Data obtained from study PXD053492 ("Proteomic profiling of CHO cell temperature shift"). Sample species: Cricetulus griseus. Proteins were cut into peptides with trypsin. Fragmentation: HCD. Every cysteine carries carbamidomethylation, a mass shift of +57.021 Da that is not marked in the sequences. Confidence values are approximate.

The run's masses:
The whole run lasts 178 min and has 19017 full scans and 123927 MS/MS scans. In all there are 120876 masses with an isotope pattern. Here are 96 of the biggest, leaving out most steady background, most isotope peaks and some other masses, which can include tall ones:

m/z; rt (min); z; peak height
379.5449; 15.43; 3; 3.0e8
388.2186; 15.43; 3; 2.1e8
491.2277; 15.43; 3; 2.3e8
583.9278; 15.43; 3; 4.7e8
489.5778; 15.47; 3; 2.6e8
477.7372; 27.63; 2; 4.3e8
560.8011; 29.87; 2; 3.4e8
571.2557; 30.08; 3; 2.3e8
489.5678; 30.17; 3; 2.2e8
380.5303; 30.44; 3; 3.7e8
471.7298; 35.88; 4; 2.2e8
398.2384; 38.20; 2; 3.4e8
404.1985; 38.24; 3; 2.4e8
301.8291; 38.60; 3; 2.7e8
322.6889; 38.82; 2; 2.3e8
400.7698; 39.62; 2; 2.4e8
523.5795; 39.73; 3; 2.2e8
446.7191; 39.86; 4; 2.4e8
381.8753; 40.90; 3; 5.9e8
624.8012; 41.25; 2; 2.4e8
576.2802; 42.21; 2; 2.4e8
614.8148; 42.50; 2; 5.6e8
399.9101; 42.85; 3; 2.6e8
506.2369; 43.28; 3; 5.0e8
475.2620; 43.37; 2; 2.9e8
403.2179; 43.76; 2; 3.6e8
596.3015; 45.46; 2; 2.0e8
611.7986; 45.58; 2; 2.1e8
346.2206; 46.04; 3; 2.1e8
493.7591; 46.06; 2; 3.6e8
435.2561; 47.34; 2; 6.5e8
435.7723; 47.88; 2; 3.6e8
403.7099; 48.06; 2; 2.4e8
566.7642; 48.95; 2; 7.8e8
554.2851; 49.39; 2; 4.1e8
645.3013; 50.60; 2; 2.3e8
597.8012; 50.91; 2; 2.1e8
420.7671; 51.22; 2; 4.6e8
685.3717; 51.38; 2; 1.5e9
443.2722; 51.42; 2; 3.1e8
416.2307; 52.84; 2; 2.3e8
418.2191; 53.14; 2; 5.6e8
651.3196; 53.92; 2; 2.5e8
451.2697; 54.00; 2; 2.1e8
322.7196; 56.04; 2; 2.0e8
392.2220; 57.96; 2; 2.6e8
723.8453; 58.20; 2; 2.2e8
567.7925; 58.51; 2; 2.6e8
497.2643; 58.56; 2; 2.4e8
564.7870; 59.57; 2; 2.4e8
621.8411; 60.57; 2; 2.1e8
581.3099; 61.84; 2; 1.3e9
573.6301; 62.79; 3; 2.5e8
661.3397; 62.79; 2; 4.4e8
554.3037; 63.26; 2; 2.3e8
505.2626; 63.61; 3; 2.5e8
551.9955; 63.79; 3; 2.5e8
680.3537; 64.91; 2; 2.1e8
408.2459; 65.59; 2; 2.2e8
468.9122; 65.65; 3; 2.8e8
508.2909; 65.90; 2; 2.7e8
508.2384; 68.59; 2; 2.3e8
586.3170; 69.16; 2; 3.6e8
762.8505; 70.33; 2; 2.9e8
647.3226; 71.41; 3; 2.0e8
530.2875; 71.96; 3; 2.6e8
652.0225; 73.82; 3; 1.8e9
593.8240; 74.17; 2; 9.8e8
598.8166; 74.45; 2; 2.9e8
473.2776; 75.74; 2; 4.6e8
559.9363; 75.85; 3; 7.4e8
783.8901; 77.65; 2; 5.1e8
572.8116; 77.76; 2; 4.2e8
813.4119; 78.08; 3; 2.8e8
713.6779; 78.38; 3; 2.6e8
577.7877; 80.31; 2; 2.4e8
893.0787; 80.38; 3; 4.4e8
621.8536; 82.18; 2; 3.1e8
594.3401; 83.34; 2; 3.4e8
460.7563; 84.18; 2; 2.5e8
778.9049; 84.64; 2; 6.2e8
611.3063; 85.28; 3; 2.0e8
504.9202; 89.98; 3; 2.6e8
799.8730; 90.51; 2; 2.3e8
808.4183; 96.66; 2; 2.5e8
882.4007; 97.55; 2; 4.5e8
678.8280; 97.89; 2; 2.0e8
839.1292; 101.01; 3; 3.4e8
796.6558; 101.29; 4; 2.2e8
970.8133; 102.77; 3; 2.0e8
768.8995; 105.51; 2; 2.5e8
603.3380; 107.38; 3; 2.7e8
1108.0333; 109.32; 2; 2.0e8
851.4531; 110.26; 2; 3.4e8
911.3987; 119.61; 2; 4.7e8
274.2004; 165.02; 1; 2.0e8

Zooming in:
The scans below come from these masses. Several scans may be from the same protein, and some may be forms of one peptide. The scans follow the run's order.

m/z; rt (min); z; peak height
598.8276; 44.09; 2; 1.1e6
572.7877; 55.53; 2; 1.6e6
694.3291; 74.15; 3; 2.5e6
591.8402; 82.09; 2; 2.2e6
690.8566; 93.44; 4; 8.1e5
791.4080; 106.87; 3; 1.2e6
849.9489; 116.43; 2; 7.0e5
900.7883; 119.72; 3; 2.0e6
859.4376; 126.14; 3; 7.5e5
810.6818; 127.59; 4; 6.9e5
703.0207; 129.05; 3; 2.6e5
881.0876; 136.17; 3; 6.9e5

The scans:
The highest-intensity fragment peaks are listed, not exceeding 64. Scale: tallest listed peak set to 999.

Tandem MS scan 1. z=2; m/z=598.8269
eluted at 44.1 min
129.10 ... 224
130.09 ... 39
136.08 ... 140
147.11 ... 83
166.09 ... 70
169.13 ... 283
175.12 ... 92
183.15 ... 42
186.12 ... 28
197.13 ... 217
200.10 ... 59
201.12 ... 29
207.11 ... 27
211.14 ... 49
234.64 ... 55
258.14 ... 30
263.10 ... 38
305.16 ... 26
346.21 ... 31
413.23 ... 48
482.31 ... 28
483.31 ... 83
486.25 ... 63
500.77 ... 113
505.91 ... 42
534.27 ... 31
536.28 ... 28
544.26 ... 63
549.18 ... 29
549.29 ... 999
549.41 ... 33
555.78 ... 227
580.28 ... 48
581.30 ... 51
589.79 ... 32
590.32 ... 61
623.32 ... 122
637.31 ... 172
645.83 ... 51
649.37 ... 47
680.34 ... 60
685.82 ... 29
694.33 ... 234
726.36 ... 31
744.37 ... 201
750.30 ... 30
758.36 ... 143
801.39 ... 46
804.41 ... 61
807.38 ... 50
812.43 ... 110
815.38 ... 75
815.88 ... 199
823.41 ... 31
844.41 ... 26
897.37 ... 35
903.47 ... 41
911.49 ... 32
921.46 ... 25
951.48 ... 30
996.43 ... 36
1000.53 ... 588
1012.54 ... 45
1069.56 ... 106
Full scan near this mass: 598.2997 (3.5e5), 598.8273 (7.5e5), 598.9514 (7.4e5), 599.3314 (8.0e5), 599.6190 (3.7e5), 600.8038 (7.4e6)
Suggested sequence: VPPVEETVAQK (very strong)
Source protein: tRNA N(3)-cytidine methyltransferase (Mettl2a, A0A8C2QNY4)
Fragment assignments:
129.10 y1-H2O
130.09 y1-NH3
147.11 y1
169.13 a2
197.13 b2
200.10 int. AQ
201.12 int. TV
258.14 y2-NH3
346.21 y3
500.77 y9²⁺
549.29 y10²⁺
804.41 y7
903.47 y8
1000.53 y9

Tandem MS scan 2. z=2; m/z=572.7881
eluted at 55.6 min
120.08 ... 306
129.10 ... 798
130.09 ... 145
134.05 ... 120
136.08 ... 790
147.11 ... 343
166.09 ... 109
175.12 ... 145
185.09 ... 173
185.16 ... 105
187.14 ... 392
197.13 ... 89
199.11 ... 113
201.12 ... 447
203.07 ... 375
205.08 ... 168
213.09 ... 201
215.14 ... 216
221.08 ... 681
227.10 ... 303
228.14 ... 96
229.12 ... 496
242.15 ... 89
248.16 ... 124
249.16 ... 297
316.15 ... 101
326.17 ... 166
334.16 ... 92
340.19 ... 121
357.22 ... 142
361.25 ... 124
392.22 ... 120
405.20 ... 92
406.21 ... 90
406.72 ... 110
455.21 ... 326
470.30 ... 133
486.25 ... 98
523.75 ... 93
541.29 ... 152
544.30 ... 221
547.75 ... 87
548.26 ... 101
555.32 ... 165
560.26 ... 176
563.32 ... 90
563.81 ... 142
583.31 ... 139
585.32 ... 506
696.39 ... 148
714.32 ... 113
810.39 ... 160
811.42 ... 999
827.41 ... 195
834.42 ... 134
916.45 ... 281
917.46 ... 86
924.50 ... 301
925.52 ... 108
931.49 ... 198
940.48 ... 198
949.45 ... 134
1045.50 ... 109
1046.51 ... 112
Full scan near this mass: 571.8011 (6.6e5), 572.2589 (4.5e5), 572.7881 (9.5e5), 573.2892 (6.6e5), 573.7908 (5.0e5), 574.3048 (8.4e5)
Suggested sequence: VEKLDPELDS (very strong)
Source protein: Anaphase-promoting complex subunit 4 (Anapc4, A0A061IP22)
Fragment assignments:
201.12 a2
203.07 y2-H2O
221.08 y2
229.12 b2
316.15 y3-H2O
326.17 int. LDP
334.16 y3
340.19 b3-NH3
357.22 b3
406.21 b7²⁺
455.21 int. LDPE
470.30 b4
486.25 int. EKLD
560.26 y5
585.32 b5
811.42 b7
916.45 y8
924.50 b8
1045.50 y9

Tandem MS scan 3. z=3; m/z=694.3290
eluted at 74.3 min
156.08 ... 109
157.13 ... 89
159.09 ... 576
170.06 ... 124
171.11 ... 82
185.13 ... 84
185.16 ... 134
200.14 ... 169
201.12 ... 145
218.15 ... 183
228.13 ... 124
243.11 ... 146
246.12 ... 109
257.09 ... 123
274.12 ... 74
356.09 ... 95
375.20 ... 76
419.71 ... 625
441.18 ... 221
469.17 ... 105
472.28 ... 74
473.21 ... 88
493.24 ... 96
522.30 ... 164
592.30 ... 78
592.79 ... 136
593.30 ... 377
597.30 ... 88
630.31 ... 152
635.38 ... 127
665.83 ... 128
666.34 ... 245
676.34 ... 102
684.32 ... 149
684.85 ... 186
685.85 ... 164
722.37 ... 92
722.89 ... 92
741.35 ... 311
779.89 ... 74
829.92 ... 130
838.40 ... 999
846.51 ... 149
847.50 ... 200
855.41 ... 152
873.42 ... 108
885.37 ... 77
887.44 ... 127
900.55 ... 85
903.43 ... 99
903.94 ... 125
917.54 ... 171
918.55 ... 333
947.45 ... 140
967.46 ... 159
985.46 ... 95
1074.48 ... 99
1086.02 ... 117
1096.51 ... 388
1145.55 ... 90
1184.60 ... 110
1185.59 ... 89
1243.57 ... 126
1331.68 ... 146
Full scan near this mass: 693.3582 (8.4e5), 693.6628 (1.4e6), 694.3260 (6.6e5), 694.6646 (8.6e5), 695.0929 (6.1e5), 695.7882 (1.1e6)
Suggested sequence: LSHLAICGDEFPGSSATYR (very strong)
Source protein: tRNA N(3)-cytidine methyltransferase (Mettl2a, A0A8C2QNY4)
Fragment assignments:
201.12 b2
419.71 y8²⁺
493.24 y9²⁺
522.30 b5
597.30 y5
635.38 b6
684.32 y6
741.35 y7
838.40 y8
967.46 b9
985.46 y9
1096.51 b10
1243.57 b11

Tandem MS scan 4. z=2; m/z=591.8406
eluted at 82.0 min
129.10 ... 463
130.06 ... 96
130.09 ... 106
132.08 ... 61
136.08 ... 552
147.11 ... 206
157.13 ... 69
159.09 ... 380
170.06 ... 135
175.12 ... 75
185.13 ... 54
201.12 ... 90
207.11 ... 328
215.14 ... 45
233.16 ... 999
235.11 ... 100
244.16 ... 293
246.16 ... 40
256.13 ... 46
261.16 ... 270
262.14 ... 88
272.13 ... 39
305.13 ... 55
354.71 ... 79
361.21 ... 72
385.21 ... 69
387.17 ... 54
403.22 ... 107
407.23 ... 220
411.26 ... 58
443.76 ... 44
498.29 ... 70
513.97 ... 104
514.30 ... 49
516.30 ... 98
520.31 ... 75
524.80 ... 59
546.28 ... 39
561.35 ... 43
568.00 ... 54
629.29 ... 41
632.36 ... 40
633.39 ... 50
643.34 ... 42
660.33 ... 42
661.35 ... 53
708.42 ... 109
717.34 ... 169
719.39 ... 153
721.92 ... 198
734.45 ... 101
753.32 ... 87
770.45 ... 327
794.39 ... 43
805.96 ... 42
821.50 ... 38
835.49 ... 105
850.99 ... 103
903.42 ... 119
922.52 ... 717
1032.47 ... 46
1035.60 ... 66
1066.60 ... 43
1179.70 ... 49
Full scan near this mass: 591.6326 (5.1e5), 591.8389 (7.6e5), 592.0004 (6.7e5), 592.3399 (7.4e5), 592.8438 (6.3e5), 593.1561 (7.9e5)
Suggested sequence: FLSTTIIYPK (very strong)
Source protein: Refilin-B isoform X2 (Rflnb, A0A3L7GM50)
Fragment assignments:
129.10 y1-H2O
130.09 y1-NH3
136.08 immonium Y
147.11 y1
201.12 int. LS
215.14 int. TI
233.16 a2
244.16 y2
261.16 b2
403.22 int. LSTT
407.23 y3
520.31 y4
633.39 y5
734.45 y6
835.49 y7
922.52 y8
1035.60 y9

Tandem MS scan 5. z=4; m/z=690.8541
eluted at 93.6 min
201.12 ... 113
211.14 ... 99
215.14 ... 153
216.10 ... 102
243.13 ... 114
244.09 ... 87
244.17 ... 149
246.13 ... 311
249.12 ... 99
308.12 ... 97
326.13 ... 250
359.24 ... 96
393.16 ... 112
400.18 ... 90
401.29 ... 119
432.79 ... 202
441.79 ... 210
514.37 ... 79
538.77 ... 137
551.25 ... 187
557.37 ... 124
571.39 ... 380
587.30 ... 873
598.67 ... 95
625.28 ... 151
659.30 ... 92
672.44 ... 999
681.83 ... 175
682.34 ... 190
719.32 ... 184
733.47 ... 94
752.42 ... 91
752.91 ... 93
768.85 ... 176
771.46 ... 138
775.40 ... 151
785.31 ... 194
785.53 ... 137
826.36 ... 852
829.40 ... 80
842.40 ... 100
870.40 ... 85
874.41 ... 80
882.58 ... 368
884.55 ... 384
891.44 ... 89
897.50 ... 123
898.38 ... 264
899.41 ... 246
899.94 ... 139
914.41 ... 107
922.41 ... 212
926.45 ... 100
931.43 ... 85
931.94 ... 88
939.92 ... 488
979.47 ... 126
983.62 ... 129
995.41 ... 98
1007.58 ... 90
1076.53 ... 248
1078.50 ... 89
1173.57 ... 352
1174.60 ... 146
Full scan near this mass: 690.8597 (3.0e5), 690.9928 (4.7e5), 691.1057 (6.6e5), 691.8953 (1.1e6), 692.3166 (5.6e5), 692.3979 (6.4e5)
Suggested sequence: GMHPNKEEHETFVDINPLTGIILR (strong)
Source protein: Lysosome membrane protein 2 isoform X2 (Scarb2, A0A8C2QIA3)
Fragment assignments:
308.12 b3-H2O
326.13 b3
401.29 y3
432.79 y8-H2O²⁺
441.79 y8²⁺
514.37 y4
551.25 b14³⁺
571.39 y5
659.30 b17³⁺
672.44 y6
719.32 b12²⁺
768.85 b13²⁺
785.53 y7
826.36 b14²⁺
882.58 y8
931.43 b16-NH3²⁺
939.92 b16²⁺

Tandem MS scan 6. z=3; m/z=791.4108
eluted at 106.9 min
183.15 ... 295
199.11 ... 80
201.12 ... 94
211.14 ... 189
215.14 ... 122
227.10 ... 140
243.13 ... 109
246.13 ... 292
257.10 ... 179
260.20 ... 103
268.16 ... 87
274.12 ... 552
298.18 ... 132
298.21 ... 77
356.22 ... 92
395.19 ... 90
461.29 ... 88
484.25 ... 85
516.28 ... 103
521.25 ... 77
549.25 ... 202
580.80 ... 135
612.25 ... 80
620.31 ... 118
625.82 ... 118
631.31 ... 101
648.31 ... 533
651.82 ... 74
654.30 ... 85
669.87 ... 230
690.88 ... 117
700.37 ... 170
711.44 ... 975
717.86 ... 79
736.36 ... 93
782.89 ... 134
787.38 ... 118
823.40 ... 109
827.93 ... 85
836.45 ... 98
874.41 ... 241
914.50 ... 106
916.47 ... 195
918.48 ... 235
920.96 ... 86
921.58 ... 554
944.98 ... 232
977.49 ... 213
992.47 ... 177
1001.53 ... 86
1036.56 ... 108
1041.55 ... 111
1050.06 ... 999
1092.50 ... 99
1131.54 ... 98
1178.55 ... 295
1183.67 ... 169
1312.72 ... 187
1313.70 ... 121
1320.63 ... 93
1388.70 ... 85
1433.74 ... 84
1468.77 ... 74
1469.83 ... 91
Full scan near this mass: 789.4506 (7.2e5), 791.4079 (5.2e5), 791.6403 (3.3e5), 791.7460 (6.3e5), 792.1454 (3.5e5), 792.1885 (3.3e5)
Suggested sequence: LCPLSFGEGVEFDPLPPKEIK (strong)
Source protein: Refilin-B isoform X2 (Rflnb, A0A3L7GM50)
Fragment assignments:
246.13 a2
260.20 y2
274.12 b2
298.18 int. PLS
356.22 y6²⁺
461.29 y8²⁺
631.31 int. PLSFGE
700.37 y19³⁺
711.44 y6
827.93 y15²⁺
921.58 y8
944.98 y17²⁺
1001.53 y18²⁺
1041.55 y19-NH3²⁺
1050.06 y19²⁺
1183.67 y10
1312.72 y11

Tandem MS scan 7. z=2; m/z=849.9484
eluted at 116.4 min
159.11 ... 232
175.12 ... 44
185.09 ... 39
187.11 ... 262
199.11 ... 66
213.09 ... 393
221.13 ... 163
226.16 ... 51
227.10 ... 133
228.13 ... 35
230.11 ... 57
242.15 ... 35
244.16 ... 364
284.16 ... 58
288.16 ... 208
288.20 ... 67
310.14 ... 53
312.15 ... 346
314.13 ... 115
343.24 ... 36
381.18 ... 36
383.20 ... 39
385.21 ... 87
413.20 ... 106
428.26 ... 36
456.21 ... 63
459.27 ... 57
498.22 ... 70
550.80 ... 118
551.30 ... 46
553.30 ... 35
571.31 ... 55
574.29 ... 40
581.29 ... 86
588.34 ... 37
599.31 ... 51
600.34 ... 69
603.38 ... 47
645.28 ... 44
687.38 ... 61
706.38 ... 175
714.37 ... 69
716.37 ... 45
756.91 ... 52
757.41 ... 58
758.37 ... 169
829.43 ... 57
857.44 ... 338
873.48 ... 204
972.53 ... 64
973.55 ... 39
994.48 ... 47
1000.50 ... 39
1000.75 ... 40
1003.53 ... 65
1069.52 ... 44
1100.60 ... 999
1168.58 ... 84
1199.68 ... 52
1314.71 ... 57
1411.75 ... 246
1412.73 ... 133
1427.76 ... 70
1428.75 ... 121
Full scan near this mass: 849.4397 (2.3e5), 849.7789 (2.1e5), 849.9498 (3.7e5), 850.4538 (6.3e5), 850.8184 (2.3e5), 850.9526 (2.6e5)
Suggested sequence: SVTPDVPGDLDFLVPK (very strong)
Source protein: Zinc finger protein 638 isoform X7 (Znf638, A0A9J7H4C5)
Fragment assignments:
159.11 a2
185.09 int. PD-CO
187.11 b2
199.11 int. TP
213.09 int. PD
226.16 y2-H2O
244.16 y2
288.16 b3
312.15 int. PDV
314.13 int. TPD
343.24 y3
383.20 int. PGDL
385.21 b4
413.20 int. VTPD
498.22 int. PGDLD
550.80 y10²⁺
581.29 b6-H2O
599.31 b6
600.34 y11²⁺
603.38 y5
706.38 y13²⁺
756.91 y14²⁺
757.41 y14²⁺ isotope
1100.60 y10
1199.68 y11
1314.71 y12
1411.75 y13

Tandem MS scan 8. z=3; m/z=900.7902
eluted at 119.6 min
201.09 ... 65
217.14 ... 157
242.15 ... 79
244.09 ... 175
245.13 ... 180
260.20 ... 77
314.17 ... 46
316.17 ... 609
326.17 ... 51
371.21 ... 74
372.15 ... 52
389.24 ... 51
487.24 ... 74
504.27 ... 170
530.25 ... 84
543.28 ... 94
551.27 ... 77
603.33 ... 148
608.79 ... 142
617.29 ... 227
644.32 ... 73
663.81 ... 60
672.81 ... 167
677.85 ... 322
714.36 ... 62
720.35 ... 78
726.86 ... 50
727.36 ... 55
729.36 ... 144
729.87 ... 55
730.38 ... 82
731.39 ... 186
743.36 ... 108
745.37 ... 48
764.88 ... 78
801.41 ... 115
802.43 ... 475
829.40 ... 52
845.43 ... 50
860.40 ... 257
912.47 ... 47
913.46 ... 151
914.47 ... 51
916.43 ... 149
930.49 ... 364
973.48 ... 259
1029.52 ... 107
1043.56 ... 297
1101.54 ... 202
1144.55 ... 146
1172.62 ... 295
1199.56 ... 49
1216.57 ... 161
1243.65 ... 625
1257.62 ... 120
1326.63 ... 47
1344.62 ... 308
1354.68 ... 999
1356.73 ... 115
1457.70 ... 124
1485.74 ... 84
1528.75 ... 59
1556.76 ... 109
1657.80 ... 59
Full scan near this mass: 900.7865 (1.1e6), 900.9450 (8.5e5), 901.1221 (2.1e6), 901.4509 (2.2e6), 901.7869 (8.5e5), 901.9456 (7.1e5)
Suggested sequence: KLDGETTDLQDQIAELQAQVDELK (very strong)
Source protein: Myosin-10 (Myh10, A0A8C2MKB2)
Fragment assignments:
201.09 int. AE
242.15 int. LQ
244.09 int. QD
260.20 y2
314.17 int. IAE
372.15 int. QDQ
389.24 y3
487.24 b9²⁺
504.27 y4
543.28 b5
551.27 b10²⁺
603.33 y5
608.79 b11²⁺
644.32 b6
663.81 b12-H2O²⁺
672.81 b12²⁺
714.36 y6-NH3
720.35 b13-H2O²⁺
727.36 b7-H2O
729.36 b13²⁺
731.39 y6
745.37 b7
764.88 b14²⁺
802.43 y7
829.40 b15²⁺
860.40 b8
912.47 y8-H2O
913.46 y8-NH3
930.49 y8
973.48 b9
1043.56 y9
1101.54 b10
1172.62 y10
1216.57 b11
1243.65 y11
1344.62 b12
1356.73 y12
1457.70 b13
1528.75 b14
1657.80 b15

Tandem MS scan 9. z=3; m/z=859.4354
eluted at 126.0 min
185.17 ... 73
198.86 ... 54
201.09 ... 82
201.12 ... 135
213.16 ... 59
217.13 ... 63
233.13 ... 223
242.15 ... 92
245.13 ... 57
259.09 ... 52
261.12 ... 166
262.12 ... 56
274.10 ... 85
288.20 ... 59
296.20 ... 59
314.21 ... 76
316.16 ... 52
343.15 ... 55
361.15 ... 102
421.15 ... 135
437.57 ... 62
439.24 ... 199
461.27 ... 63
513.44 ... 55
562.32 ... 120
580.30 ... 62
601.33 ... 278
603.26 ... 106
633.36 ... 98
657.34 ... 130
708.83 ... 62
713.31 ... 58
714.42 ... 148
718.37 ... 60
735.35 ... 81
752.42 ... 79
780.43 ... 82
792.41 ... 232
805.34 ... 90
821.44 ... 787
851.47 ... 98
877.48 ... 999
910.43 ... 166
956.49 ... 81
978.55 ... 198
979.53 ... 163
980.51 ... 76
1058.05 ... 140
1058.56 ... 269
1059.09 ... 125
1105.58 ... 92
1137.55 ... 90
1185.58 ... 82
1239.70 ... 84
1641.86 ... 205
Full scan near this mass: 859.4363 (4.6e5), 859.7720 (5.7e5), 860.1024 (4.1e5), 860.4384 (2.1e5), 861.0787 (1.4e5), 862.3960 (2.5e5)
Suggested sequence: LVTVDEIGEVEESADIPFATLNSK (strong)
Source protein: Zinc finger protein 638 isoform X7 (Znf638, A0A9J7H4C5)
Fragment assignments:
185.17 a2
213.16 b2
274.10 int. SAD
296.20 b3-H2O
314.21 b3
439.24 y8²⁺
461.27 y4
562.32 y5
580.30 y11-NH3²⁺
633.36 y6
657.34 b6
752.42 b7-H2O
780.43 y7
877.48 y8
956.49 b9
1105.58 y10

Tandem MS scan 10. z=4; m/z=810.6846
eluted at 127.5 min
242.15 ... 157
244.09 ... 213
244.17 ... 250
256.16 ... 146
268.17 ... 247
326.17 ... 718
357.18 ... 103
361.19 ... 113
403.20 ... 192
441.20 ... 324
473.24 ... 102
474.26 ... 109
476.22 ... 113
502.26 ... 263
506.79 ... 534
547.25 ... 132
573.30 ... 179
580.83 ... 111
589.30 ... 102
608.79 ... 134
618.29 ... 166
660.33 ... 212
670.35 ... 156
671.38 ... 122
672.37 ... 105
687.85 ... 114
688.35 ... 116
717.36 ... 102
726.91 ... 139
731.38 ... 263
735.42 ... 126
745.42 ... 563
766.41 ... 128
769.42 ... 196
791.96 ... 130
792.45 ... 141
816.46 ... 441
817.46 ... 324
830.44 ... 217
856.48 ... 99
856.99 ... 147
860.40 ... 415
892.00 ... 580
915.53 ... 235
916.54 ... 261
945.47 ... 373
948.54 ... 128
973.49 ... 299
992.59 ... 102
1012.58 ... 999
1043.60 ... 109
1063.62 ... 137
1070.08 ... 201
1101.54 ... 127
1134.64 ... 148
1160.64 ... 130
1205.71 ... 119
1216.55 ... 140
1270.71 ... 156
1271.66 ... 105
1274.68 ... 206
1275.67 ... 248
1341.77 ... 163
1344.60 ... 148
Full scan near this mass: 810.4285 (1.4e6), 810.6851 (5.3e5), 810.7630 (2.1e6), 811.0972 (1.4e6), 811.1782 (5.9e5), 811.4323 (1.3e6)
Relative to scan 8, the neutral mass is about 539.36 Da heavier. The peaks in common include that scan's b8, b9, b10, b11, b11²⁺ and b12. Shifted by that mass: that scan's y7 to 1341.77 (y12 here).
Suggested sequence: KLDGETTDLQDQIAELQAQVDELKVQLAK (strong)
Source protein: Myosin-10 (Myh10, A0A8C2MKB2)
Fragment assignments:
357.18 int. DLQ
608.79 b11²⁺
671.38 y12²⁺
726.91 y13-NH3²⁺
735.42 y13²⁺
791.96 y14²⁺
856.48 y15²⁺
856.99 y15²⁺ isotope
860.40 b8
892.00 y16²⁺
948.54 y17²⁺
973.49 b9
1012.58 y18²⁺
1043.60 y9
1070.08 y19²⁺
1101.54 b10
1216.55 b11
1341.77 y12
1344.60 b12
Looks chimeric with: IAAFADAAVDPIDFPVAPAYAVPK, charge 3, m/z 810.43; its peaks: y2 244.17, b3 256.16, b6 589.30, b7 660.33, y7 745.42, y8 816.46, b9 830.44, y9 915.53, b10 945.47, y12 1274.68

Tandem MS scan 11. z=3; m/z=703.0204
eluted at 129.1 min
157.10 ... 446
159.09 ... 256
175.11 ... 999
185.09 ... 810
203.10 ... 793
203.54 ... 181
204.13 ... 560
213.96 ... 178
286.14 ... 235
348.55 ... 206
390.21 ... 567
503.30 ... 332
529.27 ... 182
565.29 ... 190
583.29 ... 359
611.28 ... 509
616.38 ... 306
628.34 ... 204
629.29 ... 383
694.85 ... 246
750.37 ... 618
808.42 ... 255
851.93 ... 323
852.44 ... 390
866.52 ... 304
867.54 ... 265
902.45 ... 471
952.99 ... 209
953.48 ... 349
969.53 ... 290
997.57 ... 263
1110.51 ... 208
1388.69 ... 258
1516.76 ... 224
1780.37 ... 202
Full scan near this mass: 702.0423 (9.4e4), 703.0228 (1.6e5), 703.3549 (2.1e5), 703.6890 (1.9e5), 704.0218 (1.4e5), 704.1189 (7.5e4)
Suggested sequence: TTTTSVQDEFMHLLLWGK (very strong)
Source protein: Anaphase-promoting complex subunit 4 (Anapc4, A0A061IP22)
Fragment assignments:
159.09 immonium W
175.11 a2
185.09 b2-H2O
203.10 b2
204.13 y2
286.14 b3-H2O
390.21 y3
503.30 y4
616.38 y5
628.34 y10-H2O²⁺
694.85 y11²⁺
750.37 y12-NH3²⁺
808.42 y13²⁺
851.93 y14²⁺
852.44 y14²⁺ isotope
866.52 y7
902.45 y15²⁺
952.99 y16²⁺
997.57 y8
1110.51 b10
1388.69 y11
1516.76 y12

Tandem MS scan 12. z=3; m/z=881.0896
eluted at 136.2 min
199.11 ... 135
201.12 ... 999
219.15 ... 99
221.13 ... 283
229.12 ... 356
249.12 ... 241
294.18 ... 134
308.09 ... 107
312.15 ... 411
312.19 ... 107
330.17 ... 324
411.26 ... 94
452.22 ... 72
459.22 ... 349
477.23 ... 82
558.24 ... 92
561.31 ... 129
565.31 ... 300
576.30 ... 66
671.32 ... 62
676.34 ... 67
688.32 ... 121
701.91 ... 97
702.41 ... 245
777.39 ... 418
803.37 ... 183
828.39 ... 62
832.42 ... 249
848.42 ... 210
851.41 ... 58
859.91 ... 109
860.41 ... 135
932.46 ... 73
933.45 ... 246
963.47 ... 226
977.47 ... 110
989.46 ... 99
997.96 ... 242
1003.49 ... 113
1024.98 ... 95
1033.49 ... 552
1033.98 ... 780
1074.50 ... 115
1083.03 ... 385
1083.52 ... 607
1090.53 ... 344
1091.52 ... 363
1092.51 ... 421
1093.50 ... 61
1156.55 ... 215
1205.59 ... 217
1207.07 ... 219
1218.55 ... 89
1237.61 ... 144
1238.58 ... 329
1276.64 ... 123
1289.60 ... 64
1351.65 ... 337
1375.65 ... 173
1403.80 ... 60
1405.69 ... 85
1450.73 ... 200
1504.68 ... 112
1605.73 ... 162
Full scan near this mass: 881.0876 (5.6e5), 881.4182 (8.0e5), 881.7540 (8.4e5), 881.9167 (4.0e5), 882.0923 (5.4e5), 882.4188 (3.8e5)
Suggested sequence: DITFVAEFLTEHFNEAPDLYNR (very strong)
Source protein: Anaphase-promoting complex subunit 4 (Anapc4, A0A061IP22)
Fragment assignments:
201.12 a2
221.13 int. TF-CO
229.12 b2
249.12 int. TF
312.15 b3-H2O
330.17 b3
452.22 y3
459.22 b4-H2O
477.23 b4
565.31 y4
576.30 b5
688.32 y11²⁺
777.39 y6
803.37 y13²⁺
848.42 y7
851.41 y14-NH3²⁺
859.91 y14²⁺
860.41 y14²⁺ isotope
933.45 y15²⁺
977.47 y8
989.46 y16-NH3²⁺
997.96 y16²⁺
1024.98 y17-NH3²⁺
1033.49 y17²⁺
1033.98 y17²⁺ isotope
1074.50 y9-NH3
1083.03 y18²⁺
1091.52 y9
1092.51 y9 isotope
1156.55 y19²⁺
1207.07 y20²⁺
1238.58 y10
1375.65 y11
1504.68 y12
1605.73 y13

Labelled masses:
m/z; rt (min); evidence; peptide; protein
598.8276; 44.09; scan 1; VPPVEETVAQK; Mettl2a
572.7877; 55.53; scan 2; VEKLDPELDS; Anapc4
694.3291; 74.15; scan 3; LSHLAICGDEFPGSSATYR; Mettl2a
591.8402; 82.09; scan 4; FLSTTIIYPK; Rflnb
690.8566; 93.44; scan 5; GMHPNKEEHETFVDINPLTGIILR; Scarb2
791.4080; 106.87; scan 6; LCPLSFGEGVEFDPLPPKEIK; Rflnb
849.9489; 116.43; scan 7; SVTPDVPGDLDFLVPK; Znf638
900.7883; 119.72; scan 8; KLDGETTDLQDQIAELQAQVDELK; Myh10
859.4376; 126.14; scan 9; LVTVDEIGEVEESADIPFATLNSK; Znf638
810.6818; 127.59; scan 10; KLDGETTDLQDQIAELQAQVDELKVQLAK; Myh10
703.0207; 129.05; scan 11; TTTTSVQDEFMHLLLWGK; Anapc4
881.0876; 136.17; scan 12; DITFVAEFLTEHFNEAPDLYNR; Anapc4

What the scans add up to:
- Scans 1 and 3: 2 peptides of tRNA N(3)-cytidine methyltransferase (Mettl2a, A0A8C2QNY4). These scans cover residues 150-179 of its 383 residues.
- Scans 2, 11 and 12: 3 peptides of Anaphase-promoting complex subunit 4 (Anapc4, A0A061IP22). These scans cover residues 295-312, 444-465 and 812-821 of its 821 residues.
- Scans 4 and 6: 2 peptides of Refilin-B isoform X2 (Rflnb, A0A3L7GM50). These scans cover residues 87-107 and 165-174 of its 216 residues.
- Scans 7 and 9: 2 peptides of Zinc finger protein 638 isoform X7 (Znf638, A0A9J7H4C5). These scans cover residues 1662-1685 and 1886-1901 of its 1954 residues.
- Scans 8 and 10: 2 peptides of Myosin-10 (Myh10, A0A8C2MKB2). These scans cover residues 1085-1113 of its 2002 residues.